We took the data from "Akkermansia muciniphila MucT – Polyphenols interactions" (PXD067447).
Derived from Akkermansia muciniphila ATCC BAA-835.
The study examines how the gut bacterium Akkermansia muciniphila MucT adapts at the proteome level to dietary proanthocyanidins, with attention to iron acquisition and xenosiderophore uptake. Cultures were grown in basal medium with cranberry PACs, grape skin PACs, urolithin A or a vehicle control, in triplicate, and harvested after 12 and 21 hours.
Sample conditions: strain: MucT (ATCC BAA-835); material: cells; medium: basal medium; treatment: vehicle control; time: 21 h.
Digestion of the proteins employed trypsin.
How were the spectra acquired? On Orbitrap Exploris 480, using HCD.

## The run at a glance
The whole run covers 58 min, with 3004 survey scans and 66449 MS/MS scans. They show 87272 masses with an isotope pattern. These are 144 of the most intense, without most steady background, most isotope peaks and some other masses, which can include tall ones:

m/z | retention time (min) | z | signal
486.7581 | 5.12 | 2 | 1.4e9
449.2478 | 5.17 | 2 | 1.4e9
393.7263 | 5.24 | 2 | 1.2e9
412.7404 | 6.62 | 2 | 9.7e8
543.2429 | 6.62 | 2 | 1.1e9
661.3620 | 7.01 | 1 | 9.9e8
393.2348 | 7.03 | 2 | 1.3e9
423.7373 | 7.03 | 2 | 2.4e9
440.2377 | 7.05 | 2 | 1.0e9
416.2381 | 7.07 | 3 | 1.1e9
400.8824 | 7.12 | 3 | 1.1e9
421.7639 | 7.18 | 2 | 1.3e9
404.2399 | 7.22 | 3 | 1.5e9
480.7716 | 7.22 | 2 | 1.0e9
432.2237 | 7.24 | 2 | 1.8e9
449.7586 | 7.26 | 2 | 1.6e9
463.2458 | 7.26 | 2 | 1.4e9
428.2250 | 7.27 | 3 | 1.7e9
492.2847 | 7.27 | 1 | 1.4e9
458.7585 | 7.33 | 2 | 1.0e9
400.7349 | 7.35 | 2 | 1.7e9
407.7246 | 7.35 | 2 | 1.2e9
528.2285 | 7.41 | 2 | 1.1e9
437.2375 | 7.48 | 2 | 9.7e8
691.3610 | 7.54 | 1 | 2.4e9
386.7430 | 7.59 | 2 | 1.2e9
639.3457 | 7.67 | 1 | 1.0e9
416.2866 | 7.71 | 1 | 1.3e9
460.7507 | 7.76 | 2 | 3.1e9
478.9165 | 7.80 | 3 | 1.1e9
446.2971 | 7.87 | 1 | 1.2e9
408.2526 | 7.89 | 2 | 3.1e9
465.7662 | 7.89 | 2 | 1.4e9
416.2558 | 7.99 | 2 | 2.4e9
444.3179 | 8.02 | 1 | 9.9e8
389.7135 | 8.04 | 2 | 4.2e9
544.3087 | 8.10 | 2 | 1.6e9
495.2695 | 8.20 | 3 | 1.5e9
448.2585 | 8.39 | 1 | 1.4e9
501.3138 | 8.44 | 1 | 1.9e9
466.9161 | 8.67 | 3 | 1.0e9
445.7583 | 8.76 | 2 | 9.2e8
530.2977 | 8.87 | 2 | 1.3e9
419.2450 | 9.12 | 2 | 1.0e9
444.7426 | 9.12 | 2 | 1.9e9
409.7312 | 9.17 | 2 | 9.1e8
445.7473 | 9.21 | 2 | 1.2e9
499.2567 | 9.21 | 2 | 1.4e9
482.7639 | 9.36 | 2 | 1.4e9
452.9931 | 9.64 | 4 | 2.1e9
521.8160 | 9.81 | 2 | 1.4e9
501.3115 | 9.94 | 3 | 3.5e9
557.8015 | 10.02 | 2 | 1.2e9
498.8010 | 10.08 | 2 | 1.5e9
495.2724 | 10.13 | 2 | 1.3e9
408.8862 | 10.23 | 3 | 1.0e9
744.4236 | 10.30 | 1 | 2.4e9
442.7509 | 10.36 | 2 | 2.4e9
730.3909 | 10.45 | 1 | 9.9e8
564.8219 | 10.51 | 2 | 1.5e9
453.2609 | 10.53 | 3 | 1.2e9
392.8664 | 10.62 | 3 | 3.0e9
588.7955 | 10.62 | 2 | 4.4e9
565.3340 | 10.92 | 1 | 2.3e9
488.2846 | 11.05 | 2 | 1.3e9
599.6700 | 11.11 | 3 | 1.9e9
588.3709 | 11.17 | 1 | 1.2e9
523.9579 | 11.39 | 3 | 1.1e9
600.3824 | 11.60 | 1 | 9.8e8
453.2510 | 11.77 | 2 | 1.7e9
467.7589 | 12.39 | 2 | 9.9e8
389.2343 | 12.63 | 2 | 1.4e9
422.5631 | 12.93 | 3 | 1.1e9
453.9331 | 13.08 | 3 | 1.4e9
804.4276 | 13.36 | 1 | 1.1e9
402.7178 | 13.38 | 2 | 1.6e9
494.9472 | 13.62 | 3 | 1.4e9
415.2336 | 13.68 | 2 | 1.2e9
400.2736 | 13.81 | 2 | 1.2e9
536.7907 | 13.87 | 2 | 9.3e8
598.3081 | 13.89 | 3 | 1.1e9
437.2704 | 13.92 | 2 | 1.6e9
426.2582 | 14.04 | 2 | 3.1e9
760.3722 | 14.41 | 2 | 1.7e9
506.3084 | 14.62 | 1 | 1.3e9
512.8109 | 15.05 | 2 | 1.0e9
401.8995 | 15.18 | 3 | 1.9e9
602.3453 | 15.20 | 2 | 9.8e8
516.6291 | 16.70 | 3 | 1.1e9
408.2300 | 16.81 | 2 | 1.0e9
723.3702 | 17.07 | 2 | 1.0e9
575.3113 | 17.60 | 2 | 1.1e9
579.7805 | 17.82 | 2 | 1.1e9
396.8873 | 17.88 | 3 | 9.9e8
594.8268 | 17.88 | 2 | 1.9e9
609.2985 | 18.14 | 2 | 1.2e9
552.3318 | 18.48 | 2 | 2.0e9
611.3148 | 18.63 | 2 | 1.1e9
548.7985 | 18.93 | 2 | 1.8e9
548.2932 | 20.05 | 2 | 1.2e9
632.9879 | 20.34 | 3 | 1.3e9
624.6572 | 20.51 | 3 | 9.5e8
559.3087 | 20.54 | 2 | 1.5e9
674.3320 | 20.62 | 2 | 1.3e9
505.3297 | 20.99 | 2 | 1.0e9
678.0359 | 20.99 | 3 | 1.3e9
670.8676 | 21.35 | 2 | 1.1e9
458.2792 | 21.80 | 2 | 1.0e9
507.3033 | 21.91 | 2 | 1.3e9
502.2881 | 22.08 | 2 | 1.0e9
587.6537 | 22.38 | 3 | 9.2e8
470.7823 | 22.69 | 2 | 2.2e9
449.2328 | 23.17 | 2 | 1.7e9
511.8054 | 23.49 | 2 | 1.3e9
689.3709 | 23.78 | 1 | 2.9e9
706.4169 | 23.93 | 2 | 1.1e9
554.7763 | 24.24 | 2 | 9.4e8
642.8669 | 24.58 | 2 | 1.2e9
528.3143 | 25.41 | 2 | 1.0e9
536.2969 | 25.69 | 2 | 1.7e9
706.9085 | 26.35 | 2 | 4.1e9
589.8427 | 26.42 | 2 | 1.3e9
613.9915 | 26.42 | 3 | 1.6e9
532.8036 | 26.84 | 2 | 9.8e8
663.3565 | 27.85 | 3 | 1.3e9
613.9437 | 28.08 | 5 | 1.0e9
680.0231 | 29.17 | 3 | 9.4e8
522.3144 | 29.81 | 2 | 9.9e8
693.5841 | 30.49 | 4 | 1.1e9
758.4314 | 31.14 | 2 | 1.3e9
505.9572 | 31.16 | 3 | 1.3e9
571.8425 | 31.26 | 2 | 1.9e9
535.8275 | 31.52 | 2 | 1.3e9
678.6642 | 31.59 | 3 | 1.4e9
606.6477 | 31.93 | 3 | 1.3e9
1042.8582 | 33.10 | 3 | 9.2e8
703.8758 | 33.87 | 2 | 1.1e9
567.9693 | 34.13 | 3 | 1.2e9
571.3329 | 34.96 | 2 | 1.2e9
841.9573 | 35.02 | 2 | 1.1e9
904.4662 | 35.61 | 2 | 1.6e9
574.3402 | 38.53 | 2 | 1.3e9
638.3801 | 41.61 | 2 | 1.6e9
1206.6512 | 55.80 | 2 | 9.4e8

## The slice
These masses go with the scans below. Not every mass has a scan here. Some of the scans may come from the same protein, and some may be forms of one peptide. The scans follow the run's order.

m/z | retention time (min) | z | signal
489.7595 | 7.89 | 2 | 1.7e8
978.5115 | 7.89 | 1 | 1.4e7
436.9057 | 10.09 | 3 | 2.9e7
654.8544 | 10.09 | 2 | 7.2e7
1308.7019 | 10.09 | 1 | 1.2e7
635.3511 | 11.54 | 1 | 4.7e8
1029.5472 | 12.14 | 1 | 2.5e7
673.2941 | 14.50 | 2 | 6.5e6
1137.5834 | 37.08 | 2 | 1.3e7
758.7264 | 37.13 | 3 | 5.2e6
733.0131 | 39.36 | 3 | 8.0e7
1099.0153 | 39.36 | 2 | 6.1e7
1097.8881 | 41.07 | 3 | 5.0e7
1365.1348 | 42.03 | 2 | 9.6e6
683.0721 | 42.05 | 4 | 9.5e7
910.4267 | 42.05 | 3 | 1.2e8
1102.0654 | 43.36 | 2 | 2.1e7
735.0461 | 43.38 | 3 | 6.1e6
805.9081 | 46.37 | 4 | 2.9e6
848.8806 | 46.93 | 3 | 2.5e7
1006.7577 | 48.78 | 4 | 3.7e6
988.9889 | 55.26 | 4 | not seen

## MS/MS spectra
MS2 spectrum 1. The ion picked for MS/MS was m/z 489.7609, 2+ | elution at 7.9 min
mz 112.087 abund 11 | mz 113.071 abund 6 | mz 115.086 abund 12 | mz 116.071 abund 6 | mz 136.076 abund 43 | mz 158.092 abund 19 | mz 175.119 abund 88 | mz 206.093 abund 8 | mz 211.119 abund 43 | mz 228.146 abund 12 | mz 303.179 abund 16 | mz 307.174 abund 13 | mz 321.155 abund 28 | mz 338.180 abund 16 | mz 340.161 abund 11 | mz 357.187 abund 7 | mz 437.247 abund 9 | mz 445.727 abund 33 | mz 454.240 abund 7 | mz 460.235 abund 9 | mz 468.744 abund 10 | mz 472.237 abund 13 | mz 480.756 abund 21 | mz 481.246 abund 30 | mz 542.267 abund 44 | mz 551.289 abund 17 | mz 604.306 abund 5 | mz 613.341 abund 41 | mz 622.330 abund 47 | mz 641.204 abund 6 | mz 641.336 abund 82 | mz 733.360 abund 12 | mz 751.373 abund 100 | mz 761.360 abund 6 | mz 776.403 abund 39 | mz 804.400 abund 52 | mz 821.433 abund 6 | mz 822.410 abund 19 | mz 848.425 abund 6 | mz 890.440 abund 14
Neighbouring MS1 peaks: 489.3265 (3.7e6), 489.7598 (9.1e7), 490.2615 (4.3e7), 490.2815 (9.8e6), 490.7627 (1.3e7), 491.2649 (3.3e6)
Top candidate: AREANVYR, 0.99
Source protein: succinate dehydrogenase (Amuc_0985, B2UQS9)
Identified fragments:
mz 112.087 abund 11 Imm-R-NH3 | mz 113.071 abund 6 unknown | mz 115.086 abund 12 unknown | mz 116.071 abund 6 unknown | mz 136.076 abund 43 Imm-Y | mz 158.092 abund 19 y1-NH3 | mz 175.119 abund 88 y1 | mz 206.093 abund 8 unknown | mz 211.119 abund 43 b2-NH3 | mz 228.146 abund 12 b2 | mz 303.179 abund 16 unknown | mz 307.174 abund 13 unknown | mz 321.155 abund 28 y2-NH3 | mz 338.180 abund 16 y2 | mz 340.161 abund 11 b3-NH3 | mz 357.187 abund 7 b3 | mz 437.247 abund 9 y3 | mz 445.727 abund 33 y7-NH3²⁺ | mz 454.240 abund 7 y7²⁺ | mz 460.235 abund 9 unknown | mz 468.744 abund 10 unknown | mz 472.237 abund 13 unknown | mz 480.756 abund 21 precursor-H2O²⁺ | mz 481.246 abund 30 precursor-NH3²⁺ | mz 542.267 abund 44 b5 | mz 551.289 abund 17 y4 | mz 604.306 abund 5 unknown | mz 613.341 abund 41 a6 | mz 622.330 abund 47 y5 | mz 641.204 abund 6 unknown | mz 641.336 abund 82 b6 | mz 733.360 abund 12 y6-H2O | mz 751.373 abund 100 y6 | mz 761.360 abund 6 unknown | mz 776.403 abund 39 a7 | mz 804.400 abund 52 b7 | mz 821.433 abund 6 unknown | mz 822.410 abund 19 unknown | mz 848.425 abund 6 unknown | mz 890.440 abund 14 y7-NH3

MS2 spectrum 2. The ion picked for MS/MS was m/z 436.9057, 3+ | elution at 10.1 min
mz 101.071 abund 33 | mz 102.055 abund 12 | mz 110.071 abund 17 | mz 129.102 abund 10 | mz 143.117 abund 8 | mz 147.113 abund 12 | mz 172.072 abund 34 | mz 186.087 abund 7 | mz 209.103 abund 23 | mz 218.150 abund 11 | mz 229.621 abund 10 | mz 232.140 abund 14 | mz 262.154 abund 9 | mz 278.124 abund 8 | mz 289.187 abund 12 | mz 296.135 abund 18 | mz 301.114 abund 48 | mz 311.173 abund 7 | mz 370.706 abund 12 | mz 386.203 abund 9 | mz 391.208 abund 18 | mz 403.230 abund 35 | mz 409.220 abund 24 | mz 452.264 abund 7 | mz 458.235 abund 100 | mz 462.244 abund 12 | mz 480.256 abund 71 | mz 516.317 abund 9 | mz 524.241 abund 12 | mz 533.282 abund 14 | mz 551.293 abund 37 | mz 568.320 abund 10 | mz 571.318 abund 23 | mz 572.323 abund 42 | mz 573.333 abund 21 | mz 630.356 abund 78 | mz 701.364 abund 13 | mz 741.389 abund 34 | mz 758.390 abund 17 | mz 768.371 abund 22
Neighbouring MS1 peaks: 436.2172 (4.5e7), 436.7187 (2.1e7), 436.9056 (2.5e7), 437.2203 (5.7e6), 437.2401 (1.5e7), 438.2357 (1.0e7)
Top candidate: AHSIAAQGGINAAK, 0.99
Source protein: succinate dehydrogenase (Amuc_0985, B2UQS9)
Identified fragments:
mz 101.071 abund 33 Imm-Q | mz 102.055 abund 12 unknown | mz 110.071 abund 17 Imm-H | mz 129.102 abund 10 y1-H2O | mz 143.117 abund 8 unknown | mz 147.113 abund 12 y1 | mz 172.072 abund 34 unknown | mz 186.087 abund 7 internal QG | mz 209.103 abund 23 b2 | mz 218.150 abund 11 y2 | mz 229.621 abund 10 unknown | mz 232.140 abund 14 unknown | mz 262.154 abund 9 unknown | mz 278.124 abund 8 b3-H2O | mz 289.187 abund 12 y3 | mz 296.135 abund 18 b3 | mz 301.114 abund 48 unknown | mz 311.173 abund 7 unknown | mz 370.706 abund 12 unknown | mz 386.203 abund 9 y4-NH3 | mz 391.208 abund 18 b4-H2O | mz 403.230 abund 35 y4 | mz 409.220 abund 24 b4 | mz 452.264 abund 7 a5 | mz 458.235 abund 100 unknown | mz 462.244 abund 12 b5-H2O | mz 480.256 abund 71 b5 | mz 516.317 abund 9 y5 | mz 524.241 abund 12 unknown | mz 533.282 abund 14 b6-H2O | mz 551.293 abund 37 b6 | mz 568.320 abund 10 unknown | mz 571.318 abund 23 unknown | mz 572.323 abund 42 unknown | mz 573.333 abund 21 y6 | mz 630.356 abund 78 y7 | mz 701.364 abund 13 unknown | mz 741.389 abund 34 y8-NH3 | mz 758.390 abund 17 unknown | mz 768.371 abund 22 unknown

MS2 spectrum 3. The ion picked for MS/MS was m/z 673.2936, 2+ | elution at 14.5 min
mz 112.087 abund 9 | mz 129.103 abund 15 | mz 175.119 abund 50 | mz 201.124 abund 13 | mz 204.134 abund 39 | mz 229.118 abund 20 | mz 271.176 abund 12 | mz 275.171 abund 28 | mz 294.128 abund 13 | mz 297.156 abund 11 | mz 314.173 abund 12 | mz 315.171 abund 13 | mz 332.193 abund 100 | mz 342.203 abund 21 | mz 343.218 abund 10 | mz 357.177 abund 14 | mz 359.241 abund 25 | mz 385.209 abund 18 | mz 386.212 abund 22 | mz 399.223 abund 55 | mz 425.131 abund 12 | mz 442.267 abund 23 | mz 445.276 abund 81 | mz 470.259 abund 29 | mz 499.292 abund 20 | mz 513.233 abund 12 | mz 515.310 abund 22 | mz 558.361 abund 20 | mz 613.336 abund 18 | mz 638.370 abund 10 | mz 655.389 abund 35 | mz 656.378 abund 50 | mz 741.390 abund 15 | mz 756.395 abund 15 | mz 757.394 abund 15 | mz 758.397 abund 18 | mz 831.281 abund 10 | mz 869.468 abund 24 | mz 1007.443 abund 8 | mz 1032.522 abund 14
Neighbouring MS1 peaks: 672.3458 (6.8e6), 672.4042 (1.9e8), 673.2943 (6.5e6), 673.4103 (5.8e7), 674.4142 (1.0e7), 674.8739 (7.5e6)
Top candidate: C[Propionamide]FCYQDSPRR, 0.40 / none of these, 0.60
Source protein: succinate dehydrogenase (Amuc_0985, B2UQS9), if the peptide is right
Identified fragments:
mz 112.087 abund 9 Imm-R-NH3 | mz 129.103 abund 15 unknown | mz 175.119 abund 50 y1 | mz 201.124 abund 13 unknown | mz 204.134 abund 39 unknown | mz 229.118 abund 20 unknown | mz 271.176 abund 12 unknown | mz 275.171 abund 28 unknown | mz 294.128 abund 13 a2 | mz 297.156 abund 11 unknown | mz 314.173 abund 12 unknown | mz 315.171 abund 13 unknown | mz 332.193 abund 100 unknown | mz 342.203 abund 21 unknown | mz 343.218 abund 10 unknown | mz 357.177 abund 14 unknown | mz 359.241 abund 25 unknown | mz 385.209 abund 18 unknown | mz 386.212 abund 22 unknown | mz 399.223 abund 55 unknown | mz 425.131 abund 12 b3 | mz 442.267 abund 23 unknown | mz 445.276 abund 81 unknown | mz 470.259 abund 29 unknown | mz 499.292 abund 20 unknown | mz 513.233 abund 12 unknown | mz 515.310 abund 22 y4 | mz 558.361 abund 20 unknown | mz 613.336 abund 18 unknown | mz 638.370 abund 10 unknown | mz 655.389 abund 35 unknown | mz 656.378 abund 50 unknown | mz 741.390 abund 15 unknown | mz 756.395 abund 15 unknown | mz 757.394 abund 15 unknown | mz 758.397 abund 18 y6 | mz 831.281 abund 10 b6 | mz 869.468 abund 24 unknown | mz 1007.443 abund 8 y8-NH3 | mz 1032.522 abund 14 unknown

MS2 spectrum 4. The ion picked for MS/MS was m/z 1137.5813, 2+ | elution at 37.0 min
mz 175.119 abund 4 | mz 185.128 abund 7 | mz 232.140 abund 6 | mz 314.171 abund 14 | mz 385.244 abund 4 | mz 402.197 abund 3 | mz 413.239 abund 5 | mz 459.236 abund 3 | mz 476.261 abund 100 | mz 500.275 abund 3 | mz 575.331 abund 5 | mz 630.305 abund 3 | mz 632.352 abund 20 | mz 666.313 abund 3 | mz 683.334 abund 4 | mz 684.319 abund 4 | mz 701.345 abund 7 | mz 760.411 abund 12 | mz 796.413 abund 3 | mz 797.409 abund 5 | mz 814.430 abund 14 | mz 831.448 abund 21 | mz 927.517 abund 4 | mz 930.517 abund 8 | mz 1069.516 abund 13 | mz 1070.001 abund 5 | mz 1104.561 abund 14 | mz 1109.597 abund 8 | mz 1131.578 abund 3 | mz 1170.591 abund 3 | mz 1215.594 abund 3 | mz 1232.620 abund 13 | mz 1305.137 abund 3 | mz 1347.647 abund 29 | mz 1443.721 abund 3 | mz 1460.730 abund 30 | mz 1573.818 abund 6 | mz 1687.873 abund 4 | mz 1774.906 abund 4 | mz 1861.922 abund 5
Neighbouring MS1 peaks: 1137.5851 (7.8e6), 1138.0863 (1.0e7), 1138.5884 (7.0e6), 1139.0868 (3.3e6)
Top candidate: LAEVSSNIIDQC[Propionamide]VAQGVPFGR, 0.90
Source protein: succinate dehydrogenase (Amuc_0985, B2UQS9)
Identified fragments:
mz 175.119 abund 4 y1 | mz 185.128 abund 7 b2 | mz 232.140 abund 6 y2 | mz 314.171 abund 14 b3 | mz 385.244 abund 4 a4 | mz 402.197 abund 3 internal SSNI | mz 413.239 abund 5 b4 | mz 459.236 abund 3 y4-NH3 | mz 476.261 abund 100 y4 | mz 500.275 abund 3 b5 | mz 575.331 abund 5 y5 | mz 630.305 abund 3 unknown | mz 632.352 abund 20 y6 | mz 666.313 abund 3 unknown | mz 683.334 abund 4 b7-H2O | mz 684.319 abund 4 b7-NH3 | mz 701.345 abund 7 b7 | mz 760.411 abund 12 y7 | mz 796.413 abund 3 b8-H2O | mz 797.409 abund 5 b8-NH3 | mz 814.430 abund 14 b8 | mz 831.448 abund 21 y8 | mz 927.517 abund 4 b9 | mz 930.517 abund 8 y9 | mz 1069.516 abund 13 unknown | mz 1070.001 abund 5 unknown | mz 1104.561 abund 14 y10 | mz 1109.597 abund 8 unknown | mz 1131.578 abund 3 unknown | mz 1170.591 abund 3 b11 | mz 1215.594 abund 3 y11-NH3 | mz 1232.620 abund 13 y11 | mz 1305.137 abund 3 unknown | mz 1347.647 abund 29 y12 | mz 1443.721 abund 3 b13 | mz 1460.730 abund 30 y13 | mz 1573.818 abund 6 y14 | mz 1687.873 abund 4 y15 | mz 1774.906 abund 4 y16 | mz 1861.922 abund 5 y17

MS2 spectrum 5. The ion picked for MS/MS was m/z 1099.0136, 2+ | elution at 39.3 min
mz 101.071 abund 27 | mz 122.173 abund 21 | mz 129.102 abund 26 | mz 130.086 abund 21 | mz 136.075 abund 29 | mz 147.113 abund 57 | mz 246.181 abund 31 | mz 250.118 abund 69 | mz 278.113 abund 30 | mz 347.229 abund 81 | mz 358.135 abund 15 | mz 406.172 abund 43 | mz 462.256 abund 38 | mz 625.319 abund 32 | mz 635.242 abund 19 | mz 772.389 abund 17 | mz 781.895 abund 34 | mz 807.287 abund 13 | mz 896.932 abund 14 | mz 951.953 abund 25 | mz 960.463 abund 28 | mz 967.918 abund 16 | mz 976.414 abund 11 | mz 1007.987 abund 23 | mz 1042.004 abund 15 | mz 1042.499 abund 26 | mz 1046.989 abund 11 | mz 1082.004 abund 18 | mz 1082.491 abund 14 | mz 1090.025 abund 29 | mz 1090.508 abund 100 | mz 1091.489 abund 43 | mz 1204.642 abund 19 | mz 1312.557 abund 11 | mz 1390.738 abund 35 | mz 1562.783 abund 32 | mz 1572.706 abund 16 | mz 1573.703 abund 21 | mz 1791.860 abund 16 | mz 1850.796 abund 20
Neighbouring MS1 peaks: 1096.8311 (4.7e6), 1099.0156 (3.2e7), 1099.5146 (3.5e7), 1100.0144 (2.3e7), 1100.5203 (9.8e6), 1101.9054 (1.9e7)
Top candidate: NYQNDGDSVYRLFYDTVK, 0.99
Source protein: succinate dehydrogenase (Amuc_0985, B2UQS9)
Identified fragments:
mz 101.071 abund 27 Imm-Q | mz 122.173 abund 21 unknown | mz 129.102 abund 26 y1-H2O | mz 130.086 abund 21 y1-NH3 | mz 136.075 abund 29 Imm-Y | mz 147.113 abund 57 y1 | mz 246.181 abund 31 y2 | mz 250.118 abund 69 a2 | mz 278.113 abund 30 b2 | mz 347.229 abund 81 y3 | mz 358.135 abund 15 internal QND | mz 406.172 abund 43 b3 | mz 462.256 abund 38 y4 | mz 625.319 abund 32 y5 | mz 635.242 abund 19 b5 | mz 772.389 abund 17 y6 | mz 781.895 abund 34 y13²⁺ | mz 807.287 abund 13 b7 | mz 896.932 abund 14 unknown | mz 951.953 abund 25 y16-NH3²⁺ | mz 960.463 abund 28 y16²⁺ | mz 967.918 abund 16 b16-NH3²⁺ | mz 976.414 abund 11 unknown | mz 1007.987 abund 23 unknown | mz 1042.004 abund 15 unknown | mz 1042.499 abund 26 unknown | mz 1046.989 abund 11 unknown | mz 1082.004 abund 18 unknown | mz 1082.491 abund 14 unknown | mz 1090.025 abund 29 unknown | mz 1090.508 abund 100 precursor-NH3²⁺ | mz 1091.489 abund 43 unknown | mz 1204.642 abund 19 y9 | mz 1312.557 abund 11 b11 | mz 1390.738 abund 35 y11 | mz 1562.783 abund 32 y13 | mz 1572.706 abund 16 b13 | mz 1573.703 abund 21 b13 M+1 | mz 1791.860 abund 16 y15 | mz 1850.796 abund 20 b15

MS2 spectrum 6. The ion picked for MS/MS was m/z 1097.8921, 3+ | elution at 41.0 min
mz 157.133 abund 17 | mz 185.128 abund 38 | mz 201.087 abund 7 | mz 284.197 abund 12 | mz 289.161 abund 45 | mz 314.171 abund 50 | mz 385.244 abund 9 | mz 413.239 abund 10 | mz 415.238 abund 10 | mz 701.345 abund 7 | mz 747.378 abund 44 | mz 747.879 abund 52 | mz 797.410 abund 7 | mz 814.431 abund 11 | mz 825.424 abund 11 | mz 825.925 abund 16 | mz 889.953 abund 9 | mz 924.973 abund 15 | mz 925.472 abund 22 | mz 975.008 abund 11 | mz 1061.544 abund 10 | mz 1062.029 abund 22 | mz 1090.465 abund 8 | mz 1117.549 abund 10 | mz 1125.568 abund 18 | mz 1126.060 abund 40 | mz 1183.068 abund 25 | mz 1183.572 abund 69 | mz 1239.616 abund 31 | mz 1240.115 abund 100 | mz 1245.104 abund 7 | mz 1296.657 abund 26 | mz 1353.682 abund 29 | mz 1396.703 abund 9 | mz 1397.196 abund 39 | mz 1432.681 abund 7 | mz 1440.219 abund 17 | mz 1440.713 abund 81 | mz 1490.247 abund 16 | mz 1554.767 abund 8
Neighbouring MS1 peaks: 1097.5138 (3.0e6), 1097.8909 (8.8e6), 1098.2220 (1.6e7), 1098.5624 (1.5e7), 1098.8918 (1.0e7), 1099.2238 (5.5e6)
Top candidate: LAEVSSNIIDQC[Propionamide]VAQGVPFGREYGGLLDNR, 0.40 / none of these, 0.60
Source protein: succinate dehydrogenase (Amuc_0985, B2UQS9), if the peptide is right
Identified fragments:
mz 157.133 abund 17 a2 | mz 185.128 abund 38 b2 | mz 201.087 abund 7 unknown | mz 284.197 abund 12 internal GLL | mz 289.161 abund 45 y2 | mz 314.171 abund 50 b3 | mz 385.244 abund 9 a4 | mz 413.239 abund 10 b4 | mz 415.238 abund 10 unknown | mz 701.345 abund 7 b7 | mz 747.378 abund 44 y13²⁺ | mz 747.879 abund 52 y13²⁺ M+1 | mz 797.410 abund 7 b8-NH3 | mz 814.431 abund 11 b8 | mz 825.424 abund 11 y15²⁺ | mz 825.925 abund 16 y15²⁺ M+1 | mz 889.953 abund 9 unknown | mz 924.973 abund 15 y17²⁺ | mz 925.472 abund 22 y17²⁺ M+1 | mz 975.008 abund 11 unknown | mz 1061.544 abund 10 y19²⁺ | mz 1062.029 abund 22 unknown | mz 1090.465 abund 8 unknown | mz 1117.549 abund 10 unknown | mz 1125.568 abund 18 y20²⁺ | mz 1126.060 abund 40 unknown | mz 1183.068 abund 25 y21²⁺ | mz 1183.572 abund 69 unknown | mz 1239.616 abund 31 y22²⁺ | mz 1240.115 abund 100 unknown | mz 1245.104 abund 7 unknown | mz 1296.657 abund 26 unknown | mz 1353.682 abund 29 unknown | mz 1396.703 abund 9 y12 | mz 1397.196 abund 39 unknown | mz 1432.681 abund 7 unknown | mz 1440.219 abund 17 y26²⁺ | mz 1440.713 abund 81 unknown | mz 1490.247 abund 16 unknown | mz 1554.767 abund 8 unknown

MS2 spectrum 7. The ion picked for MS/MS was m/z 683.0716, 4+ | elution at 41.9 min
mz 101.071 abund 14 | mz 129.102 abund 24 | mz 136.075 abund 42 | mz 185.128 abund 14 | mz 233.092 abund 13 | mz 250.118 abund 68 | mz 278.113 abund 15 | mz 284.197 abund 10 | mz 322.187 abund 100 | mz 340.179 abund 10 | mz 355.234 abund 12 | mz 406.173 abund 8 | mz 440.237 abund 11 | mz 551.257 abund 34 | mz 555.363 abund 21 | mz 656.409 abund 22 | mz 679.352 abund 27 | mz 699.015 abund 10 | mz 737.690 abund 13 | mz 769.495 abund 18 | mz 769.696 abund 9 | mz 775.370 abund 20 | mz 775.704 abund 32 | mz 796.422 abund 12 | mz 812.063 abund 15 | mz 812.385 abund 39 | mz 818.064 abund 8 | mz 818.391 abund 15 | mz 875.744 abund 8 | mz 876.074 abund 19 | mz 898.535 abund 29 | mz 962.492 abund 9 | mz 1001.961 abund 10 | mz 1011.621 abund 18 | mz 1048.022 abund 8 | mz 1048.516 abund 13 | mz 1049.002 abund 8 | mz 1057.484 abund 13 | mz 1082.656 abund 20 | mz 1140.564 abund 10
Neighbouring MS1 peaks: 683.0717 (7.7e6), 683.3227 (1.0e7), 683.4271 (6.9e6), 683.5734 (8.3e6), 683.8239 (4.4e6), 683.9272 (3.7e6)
Compared with scan 5, this peptide measures about 532.24 Da heavier. Recurring here: that scan's b2 and b3. Shifted by that mass, divided by the ion's charge: scan 5's y1 to 679.352 (y6 here), y13²⁺ to 1048.022 (y18²⁺ here).
Top candidate: NYQNDGDSVYRLFYDTVKGGDFR, 0.90
Source protein: succinate dehydrogenase (Amuc_0985, B2UQS9)
Identified fragments:
mz 101.071 abund 14 Imm-Q | mz 129.102 abund 24 unknown | mz 136.075 abund 42 Imm-Y | mz 185.128 abund 14 unknown | mz 233.092 abund 13 unknown | mz 250.118 abund 68 a2 | mz 278.113 abund 15 b2 | mz 284.197 abund 10 unknown | mz 322.187 abund 100 y2 | mz 340.179 abund 10 y6²⁺ | mz 355.234 abund 12 unknown | mz 406.173 abund 8 b3 | mz 440.237 abund 11 y8²⁺ | mz 551.257 abund 34 y5 | mz 555.363 abund 21 unknown | mz 656.409 abund 22 unknown | mz 679.352 abund 27 y6 | mz 699.015 abund 10 y18³⁺ | mz 737.690 abund 13 unknown | mz 769.495 abund 18 unknown | mz 769.696 abund 9 unknown | mz 775.370 abund 20 y20³⁺ | mz 775.704 abund 32 y20³⁺ M+1 | mz 796.422 abund 12 unknown | mz 812.063 abund 15 unknown | mz 812.385 abund 39 unknown | mz 818.064 abund 8 unknown | mz 818.391 abund 15 unknown | mz 875.744 abund 8 unknown | mz 876.074 abund 19 unknown | mz 898.535 abund 29 unknown | mz 962.492 abund 9 unknown | mz 1001.961 abund 10 unknown | mz 1011.621 abund 18 unknown | mz 1048.022 abund 8 y18²⁺ | mz 1048.516 abund 13 y18²⁺ M+1 | mz 1049.002 abund 8 unknown | mz 1057.484 abund 13 unknown | mz 1082.656 abund 20 unknown | mz 1140.564 abund 10 unknown
Probably co-isolated: IAVALELTGPLLR/2 at m/z 683.43, with b2 185.128; b3 284.197; b4 355.234; y5 555.363; y6 656.409; y7 769.495; y8 898.535; y9 1011.621; y10 1082.656

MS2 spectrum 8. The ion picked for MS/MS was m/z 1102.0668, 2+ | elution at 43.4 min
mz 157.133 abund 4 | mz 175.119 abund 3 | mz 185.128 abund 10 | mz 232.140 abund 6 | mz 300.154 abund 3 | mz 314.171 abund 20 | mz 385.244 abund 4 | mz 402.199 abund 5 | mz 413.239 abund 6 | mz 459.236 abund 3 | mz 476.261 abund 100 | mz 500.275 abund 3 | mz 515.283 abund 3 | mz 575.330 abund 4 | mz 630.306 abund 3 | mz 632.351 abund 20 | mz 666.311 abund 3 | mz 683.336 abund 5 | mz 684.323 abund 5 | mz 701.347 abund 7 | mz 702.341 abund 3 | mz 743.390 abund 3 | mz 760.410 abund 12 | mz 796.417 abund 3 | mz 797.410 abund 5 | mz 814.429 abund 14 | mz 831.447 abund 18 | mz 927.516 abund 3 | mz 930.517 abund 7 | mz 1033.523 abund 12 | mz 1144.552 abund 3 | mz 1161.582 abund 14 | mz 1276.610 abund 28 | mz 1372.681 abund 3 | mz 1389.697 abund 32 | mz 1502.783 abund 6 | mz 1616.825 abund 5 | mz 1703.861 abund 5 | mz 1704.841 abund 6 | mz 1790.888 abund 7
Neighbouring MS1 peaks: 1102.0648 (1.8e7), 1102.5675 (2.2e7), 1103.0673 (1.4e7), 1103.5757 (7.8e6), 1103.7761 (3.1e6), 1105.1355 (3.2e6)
Compared with scan 4, the neutral mass is about 71.03 Da lighter. Shared peaks include that scan's y1, y2, y4, y5, y6, y7, y8 and y9. Shifted by that mass: scan 4's b13 to 1372.681, y10 to 1033.523, y11 to 1161.582, y12 to 1276.610, y13 to 1389.697.
Top candidate: LAEVSSNIIDQCVAQGVPFGR, 0.99
Source protein: succinate dehydrogenase (Amuc_0985, B2UQS9)
Identified fragments:
mz 157.133 abund 4 a2 | mz 175.119 abund 3 y1 | mz 185.128 abund 10 b2 | mz 232.140 abund 6 y2 | mz 300.154 abund 3 internal AEV | mz 314.171 abund 20 b3 | mz 385.244 abund 4 a4 | mz 402.199 abund 5 internal SSNI | mz 413.239 abund 6 b4 | mz 459.236 abund 3 y4-NH3 | mz 476.261 abund 100 y4 | mz 500.275 abund 3 b5 | mz 515.283 abund 3 unknown | mz 575.330 abund 4 y5 | mz 630.306 abund 3 unknown | mz 632.351 abund 20 y6 | mz 666.311 abund 3 unknown | mz 683.336 abund 5 b7-H2O | mz 684.323 abund 5 b7-NH3 | mz 701.347 abund 7 b7 | mz 702.341 abund 3 unknown | mz 743.390 abund 3 y7-NH3 | mz 760.410 abund 12 y7 | mz 796.417 abund 3 b8-H2O | mz 797.410 abund 5 b8-NH3 | mz 814.429 abund 14 b8 | mz 831.447 abund 18 y8 | mz 927.516 abund 3 b9 | mz 930.517 abund 7 y9 | mz 1033.523 abund 12 y10 | mz 1144.552 abund 3 y11-NH3 | mz 1161.582 abund 14 y11 | mz 1276.610 abund 28 y12 | mz 1372.681 abund 3 b13 | mz 1389.697 abund 32 y13 | mz 1502.783 abund 6 y14 | mz 1616.825 abund 5 y15 | mz 1703.861 abund 5 y16 | mz 1704.841 abund 6 unknown | mz 1790.888 abund 7 y17

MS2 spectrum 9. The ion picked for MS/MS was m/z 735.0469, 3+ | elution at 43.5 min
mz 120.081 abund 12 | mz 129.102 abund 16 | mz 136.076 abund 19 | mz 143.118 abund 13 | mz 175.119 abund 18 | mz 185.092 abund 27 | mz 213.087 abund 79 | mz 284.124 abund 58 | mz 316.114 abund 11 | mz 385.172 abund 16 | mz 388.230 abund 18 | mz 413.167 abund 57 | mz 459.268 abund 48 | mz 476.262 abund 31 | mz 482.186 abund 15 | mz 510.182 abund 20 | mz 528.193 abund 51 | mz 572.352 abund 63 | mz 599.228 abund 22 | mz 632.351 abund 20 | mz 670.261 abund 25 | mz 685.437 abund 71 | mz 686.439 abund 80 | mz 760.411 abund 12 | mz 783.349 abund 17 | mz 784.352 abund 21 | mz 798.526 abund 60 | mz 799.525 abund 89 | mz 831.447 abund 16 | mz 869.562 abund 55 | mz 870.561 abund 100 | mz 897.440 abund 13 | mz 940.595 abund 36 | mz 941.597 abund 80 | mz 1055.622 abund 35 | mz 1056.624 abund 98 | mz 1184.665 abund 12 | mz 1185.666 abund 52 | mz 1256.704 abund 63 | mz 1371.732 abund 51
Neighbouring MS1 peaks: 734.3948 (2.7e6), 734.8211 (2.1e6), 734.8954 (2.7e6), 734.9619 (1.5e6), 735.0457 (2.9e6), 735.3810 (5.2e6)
The same neutral mass as scan 8, in a different charge state and at about the same time. Recurring here: scan 8's y1, y4, y6, y7 and y8.
Top candidate: LAEVSSNIIDQCVAQGVPFGR, 0.90
Source protein: succinate dehydrogenase (Amuc_0985, B2UQS9)
Identified fragments:
mz 120.081 abund 12 Imm-F | mz 129.102 abund 16 unknown | mz 136.076 abund 19 unknown | mz 143.118 abund 13 unknown | mz 175.119 abund 18 y1 | mz 185.092 abund 27 unknown | mz 213.087 abund 79 unknown | mz 284.124 abund 58 unknown | mz 316.114 abund 11 unknown | mz 385.172 abund 16 unknown | mz 388.230 abund 18 unknown | mz 413.167 abund 57 unknown | mz 459.268 abund 48 unknown | mz 476.262 abund 31 y4 | mz 482.186 abund 15 unknown | mz 510.182 abund 20 unknown | mz 528.193 abund 51 unknown | mz 572.352 abund 63 unknown | mz 599.228 abund 22 unknown | mz 632.351 abund 20 y6 | mz 670.261 abund 25 unknown | mz 685.437 abund 71 unknown | mz 686.439 abund 80 unknown | mz 760.411 abund 12 y7 | mz 783.349 abund 17 unknown | mz 784.352 abund 21 unknown | mz 798.526 abund 60 unknown | mz 799.525 abund 89 unknown | mz 831.447 abund 16 y8 | mz 869.562 abund 55 unknown | mz 870.561 abund 100 unknown | mz 897.440 abund 13 unknown | mz 940.595 abund 36 unknown | mz 941.597 abund 80 unknown | mz 1055.622 abund 35 unknown | mz 1056.624 abund 98 unknown | mz 1184.665 abund 12 unknown | mz 1185.666 abund 52 unknown | mz 1256.704 abund 63 unknown | mz 1371.732 abund 51 unknown
Probably co-isolated: VPDVKVVPDAEDAALLLANVR/3 at m/z 735.42, with y3 388.230; y4 459.268; y5 572.352; y6 685.437; y8 869.562; y9 940.595; y10 1055.622; y11 1184.665

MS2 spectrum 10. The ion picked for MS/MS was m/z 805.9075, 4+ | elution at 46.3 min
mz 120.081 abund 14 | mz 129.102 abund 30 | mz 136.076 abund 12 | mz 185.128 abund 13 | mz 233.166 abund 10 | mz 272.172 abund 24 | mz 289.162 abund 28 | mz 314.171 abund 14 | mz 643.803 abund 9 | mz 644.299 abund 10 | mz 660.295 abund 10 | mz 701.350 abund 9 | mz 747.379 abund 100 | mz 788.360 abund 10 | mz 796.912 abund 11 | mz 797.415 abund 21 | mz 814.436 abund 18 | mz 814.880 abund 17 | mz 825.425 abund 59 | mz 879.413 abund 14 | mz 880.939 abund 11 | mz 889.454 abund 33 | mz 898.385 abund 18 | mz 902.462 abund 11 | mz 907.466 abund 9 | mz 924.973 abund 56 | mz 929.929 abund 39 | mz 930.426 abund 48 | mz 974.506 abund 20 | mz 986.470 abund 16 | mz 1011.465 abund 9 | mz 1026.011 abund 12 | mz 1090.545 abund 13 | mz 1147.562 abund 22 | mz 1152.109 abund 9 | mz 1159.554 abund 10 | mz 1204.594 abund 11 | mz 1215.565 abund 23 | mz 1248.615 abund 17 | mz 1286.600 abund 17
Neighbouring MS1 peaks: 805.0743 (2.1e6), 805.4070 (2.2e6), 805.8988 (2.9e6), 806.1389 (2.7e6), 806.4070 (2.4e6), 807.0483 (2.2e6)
Against scan 8, the neutral mass is about 1017.48 Da heavier. Recurring here: scan 8's b2, b3, b7 and b8.
Top candidate: LAEVSSNIIDQCVAQGVPFGREYGGLLDNR, 0.90
Source protein: succinate dehydrogenase (Amuc_0985, B2UQS9)
Identified fragments:
mz 120.081 abund 14 Imm-F | mz 129.102 abund 30 unknown | mz 136.076 abund 12 Imm-Y | mz 185.128 abund 13 b2 | mz 233.166 abund 10 unknown | mz 272.172 abund 24 unknown | mz 289.162 abund 28 y2 | mz 314.171 abund 14 b3 | mz 643.803 abund 9 unknown | mz 644.299 abund 10 unknown | mz 660.295 abund 10 unknown | mz 701.350 abund 9 b7 | mz 747.379 abund 100 y13²⁺ | mz 788.360 abund 10 unknown | mz 796.912 abund 11 y14²⁺ | mz 797.415 abund 21 unknown | mz 814.436 abund 18 b8 | mz 814.880 abund 17 unknown | mz 825.425 abund 59 y15²⁺ | mz 879.413 abund 14 unknown | mz 880.939 abund 11 y16-NH3²⁺ | mz 889.454 abund 33 y16²⁺ | mz 898.385 abund 18 unknown | mz 902.462 abund 11 unknown | mz 907.466 abund 9 y8 | mz 924.973 abund 56 y17²⁺ | mz 929.929 abund 39 unknown | mz 930.426 abund 48 unknown | mz 974.506 abund 20 y18²⁺ | mz 986.470 abund 16 unknown | mz 1011.465 abund 9 unknown | mz 1026.011 abund 12 y19²⁺ | mz 1090.545 abund 13 unknown | mz 1147.562 abund 22 y21²⁺ | mz 1152.109 abund 9 unknown | mz 1159.554 abund 10 unknown | mz 1204.594 abund 11 unknown | mz 1215.565 abund 23 unknown | mz 1248.615 abund 17 unknown | mz 1286.600 abund 17 unknown
Probably co-isolated: KYPTVSEIGDSAITEDNLAGFLHEYMYR/4 at m/z 805.64, with y6 898.385; b10 1090.545; y9 1215.565; b12 1248.615; y10 1286.600

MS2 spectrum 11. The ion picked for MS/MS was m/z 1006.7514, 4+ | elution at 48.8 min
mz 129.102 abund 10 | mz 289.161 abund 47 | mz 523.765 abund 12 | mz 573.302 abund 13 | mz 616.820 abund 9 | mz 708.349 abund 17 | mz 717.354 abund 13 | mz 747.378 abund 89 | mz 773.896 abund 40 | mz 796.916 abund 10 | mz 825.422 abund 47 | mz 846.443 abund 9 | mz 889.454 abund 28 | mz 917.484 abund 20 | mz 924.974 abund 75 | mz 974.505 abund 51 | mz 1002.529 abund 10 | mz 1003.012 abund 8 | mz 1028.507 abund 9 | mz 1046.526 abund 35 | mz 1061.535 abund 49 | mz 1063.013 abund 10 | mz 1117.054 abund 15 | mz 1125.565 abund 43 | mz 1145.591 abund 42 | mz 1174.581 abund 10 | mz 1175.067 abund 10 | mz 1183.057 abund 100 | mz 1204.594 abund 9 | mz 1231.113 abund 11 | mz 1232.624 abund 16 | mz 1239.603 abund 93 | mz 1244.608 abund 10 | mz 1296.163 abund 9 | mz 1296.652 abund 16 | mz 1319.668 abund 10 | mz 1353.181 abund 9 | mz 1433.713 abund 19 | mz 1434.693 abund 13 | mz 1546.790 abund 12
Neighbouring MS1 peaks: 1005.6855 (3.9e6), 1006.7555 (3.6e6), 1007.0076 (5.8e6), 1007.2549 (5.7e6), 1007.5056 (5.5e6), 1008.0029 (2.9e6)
Relative to scan 10, this peptide measures about 803.38 Da heavier. The peaks in common include scan 10's y2, y13²⁺, y14²⁺, y15²⁺, y16²⁺, y17²⁺ and y18²⁺.
Top candidate: EANVYRLAEVSSNIIDQC[Propionamide]VAQGVPFGREYGGLLDNR, 0.90
Source protein: succinate dehydrogenase (Amuc_0985, B2UQS9)
Identified fragments:
mz 129.102 abund 10 unknown | mz 289.161 abund 47 y2 | mz 523.765 abund 12 b9²⁺ | mz 573.302 abund 13 b10²⁺ | mz 616.820 abund 9 b11²⁺ | mz 708.349 abund 17 b13-H2O²⁺ | mz 717.354 abund 13 b13²⁺ | mz 747.378 abund 89 y13²⁺ | mz 773.896 abund 40 b14²⁺ | mz 796.916 abund 10 y14²⁺ | mz 825.422 abund 47 y15²⁺ | mz 846.443 abund 9 b7 | mz 889.454 abund 28 y16²⁺ | mz 917.484 abund 20 b8 | mz 924.974 abund 75 y17²⁺ | mz 974.505 abund 51 y18²⁺ | mz 1002.529 abund 10 unknown | mz 1003.012 abund 8 unknown | mz 1028.507 abund 9 b9-H2O | mz 1046.526 abund 35 b9 | mz 1061.535 abund 49 y19²⁺ | mz 1063.013 abund 10 unknown | mz 1117.054 abund 15 y20-NH3²⁺ | mz 1125.565 abund 43 y20²⁺ | mz 1145.591 abund 42 b10 | mz 1174.581 abund 10 y10-H2O | mz 1175.067 abund 10 unknown | mz 1183.057 abund 100 y21²⁺ | mz 1204.594 abund 9 unknown | mz 1231.113 abund 11 y22-NH3²⁺ | mz 1232.624 abund 16 b11 | mz 1239.603 abund 93 y22²⁺ | mz 1244.608 abund 10 unknown | mz 1296.163 abund 9 y23²⁺ | mz 1296.652 abund 16 unknown | mz 1319.668 abund 10 b12 | mz 1353.181 abund 9 y24²⁺ | mz 1433.713 abund 19 b13 | mz 1434.693 abund 13 unknown | mz 1546.790 abund 12 b14

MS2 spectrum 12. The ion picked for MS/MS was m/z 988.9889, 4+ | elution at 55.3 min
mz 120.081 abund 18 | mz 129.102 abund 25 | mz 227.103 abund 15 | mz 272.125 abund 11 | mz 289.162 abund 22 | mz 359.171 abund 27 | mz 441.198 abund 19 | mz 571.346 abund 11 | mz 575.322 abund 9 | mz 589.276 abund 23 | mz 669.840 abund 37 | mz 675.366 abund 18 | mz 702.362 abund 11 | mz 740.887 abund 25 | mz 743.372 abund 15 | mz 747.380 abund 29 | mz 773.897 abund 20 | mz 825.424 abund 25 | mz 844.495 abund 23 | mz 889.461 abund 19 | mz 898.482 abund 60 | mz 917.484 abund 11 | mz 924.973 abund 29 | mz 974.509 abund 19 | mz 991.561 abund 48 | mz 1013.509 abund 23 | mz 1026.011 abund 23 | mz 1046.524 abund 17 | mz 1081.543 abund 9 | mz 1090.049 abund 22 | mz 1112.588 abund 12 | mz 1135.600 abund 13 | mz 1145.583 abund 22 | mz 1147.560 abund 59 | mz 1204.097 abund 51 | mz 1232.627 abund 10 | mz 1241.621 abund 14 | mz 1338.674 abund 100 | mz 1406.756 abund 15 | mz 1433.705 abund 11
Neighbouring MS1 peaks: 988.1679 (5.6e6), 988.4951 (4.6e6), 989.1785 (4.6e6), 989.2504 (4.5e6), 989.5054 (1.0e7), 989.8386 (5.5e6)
Against scan 11, this peptide measures about 71.05 Da lighter. Recurring here: scan 11's b13, b14²⁺, y2, y13²⁺, y15²⁺, y16²⁺, y17²⁺ and y18²⁺. Moved by the same mass, divided by the ion's charge: that scan's y19²⁺ to 1026.011, y20²⁺ to 1090.049, y22²⁺ to 1204.097.
Top candidate: EANVYRLAEVSSNIIDQCVAQGVPFGREYGGLLDNR, 0.90
Source protein: succinate dehydrogenase (Amuc_0985, B2UQS9)
Identified fragments:
mz 120.081 abund 18 Imm-F | mz 129.102 abund 25 unknown | mz 227.103 abund 15 unknown | mz 272.125 abund 11 unknown | mz 289.162 abund 22 y2 | mz 359.171 abund 27 unknown | mz 441.198 abund 19 unknown | mz 571.346 abund 11 unknown | mz 575.322 abund 9 unknown | mz 589.276 abund 23 unknown | mz 669.840 abund 37 unknown | mz 675.366 abund 18 unknown | mz 702.362 abund 11 unknown | mz 740.887 abund 25 unknown | mz 743.372 abund 15 unknown | mz 747.380 abund 29 y13²⁺ | mz 773.897 abund 20 b14²⁺ | mz 825.424 abund 25 y15²⁺ | mz 844.495 abund 23 unknown | mz 889.461 abund 19 y16²⁺ | mz 898.482 abund 60 unknown | mz 917.484 abund 11 b8 | mz 924.973 abund 29 y17²⁺ | mz 974.509 abund 19 y18²⁺ | mz 991.561 abund 48 unknown | mz 1013.509 abund 23 unknown | mz 1026.011 abund 23 y19²⁺ | mz 1046.524 abund 17 b9 | mz 1081.543 abund 9 unknown | mz 1090.049 abund 22 y20²⁺ | mz 1112.588 abund 12 unknown | mz 1135.600 abund 13 unknown | mz 1145.583 abund 22 unknown | mz 1147.560 abund 59 y21²⁺ | mz 1204.097 abund 51 y22²⁺ | mz 1232.627 abund 10 b11 | mz 1241.621 abund 14 unknown | mz 1338.674 abund 100 unknown | mz 1406.756 abund 15 unknown | mz 1433.705 abund 11 b13
Probably co-isolated: FIGVKEAVFPFNMFPEVDPVLGPEMR/3 at m/z 989.17, with y5 589.276; y6 702.362; b8 844.495; y8 898.482; b9 991.561; y9 1013.509; y11 1241.621; y12 1338.674

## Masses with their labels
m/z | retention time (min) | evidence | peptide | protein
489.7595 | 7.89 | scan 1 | AREANVYR | succinate dehydrogenase (B2UQS9)
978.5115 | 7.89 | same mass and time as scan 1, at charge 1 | AREANVYR | succinate dehydrogenase (B2UQS9)
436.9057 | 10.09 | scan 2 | AHSIAAQGGINAAK | succinate dehydrogenase (B2UQS9)
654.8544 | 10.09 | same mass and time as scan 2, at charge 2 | AHSIAAQGGINAAK | succinate dehydrogenase (B2UQS9)
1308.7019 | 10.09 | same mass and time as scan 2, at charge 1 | AHSIAAQGGINAAK | succinate dehydrogenase (B2UQS9)
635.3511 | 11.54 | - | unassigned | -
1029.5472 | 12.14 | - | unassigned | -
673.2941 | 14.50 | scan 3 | C[Propionamide]FCYQDSPRR (only a guess) | succinate dehydrogenase (B2UQS9), if the peptide is right
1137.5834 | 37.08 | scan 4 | LAEVSSNIIDQC[Propionamide]VAQGVPFGR | succinate dehydrogenase (B2UQS9)
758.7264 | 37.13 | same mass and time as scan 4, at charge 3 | LAEVSSNIIDQC[Propionamide]VAQGVPFGR | succinate dehydrogenase (B2UQS9)
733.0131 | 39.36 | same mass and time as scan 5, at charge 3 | NYQNDGDSVYRLFYDTVK | succinate dehydrogenase (B2UQS9)
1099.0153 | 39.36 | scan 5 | NYQNDGDSVYRLFYDTVK | succinate dehydrogenase (B2UQS9)
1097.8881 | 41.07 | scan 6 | LAEVSSNIIDQC[Propionamide]VAQGVPFGREYGGLLDNR (only a guess) | succinate dehydrogenase (B2UQS9), if the peptide is right
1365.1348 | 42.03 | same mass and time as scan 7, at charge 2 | NYQNDGDSVYRLFYDTVKGGDFR | succinate dehydrogenase (B2UQS9)
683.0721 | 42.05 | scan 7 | NYQNDGDSVYRLFYDTVKGGDFR | succinate dehydrogenase (B2UQS9)
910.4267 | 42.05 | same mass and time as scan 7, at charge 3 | NYQNDGDSVYRLFYDTVKGGDFR | succinate dehydrogenase (B2UQS9)
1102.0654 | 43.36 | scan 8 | LAEVSSNIIDQCVAQGVPFGR | succinate dehydrogenase (B2UQS9)
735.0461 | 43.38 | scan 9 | LAEVSSNIIDQCVAQGVPFGR | succinate dehydrogenase (B2UQS9)
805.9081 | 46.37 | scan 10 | LAEVSSNIIDQCVAQGVPFGREYGGLLDNR | succinate dehydrogenase (B2UQS9)
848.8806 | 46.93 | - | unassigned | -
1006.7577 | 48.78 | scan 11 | EANVYRLAEVSSNIIDQC[Propionamide]VAQGVPFGREYGGLLDNR | succinate dehydrogenase (B2UQS9)
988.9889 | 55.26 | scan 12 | EANVYRLAEVSSNIIDQCVAQGVPFGREYGGLLDNR | succinate dehydrogenase (B2UQS9)

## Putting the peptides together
- Scans 1, 2, 4, 5, 7, 8, 9, 10, 11 and 12: 7 peptides of succinate dehydrogenase (Amuc_0985, B2UQS9). These scans cover residues 79-153 of its 652 residues. Scans 3 and 6 may belong here too.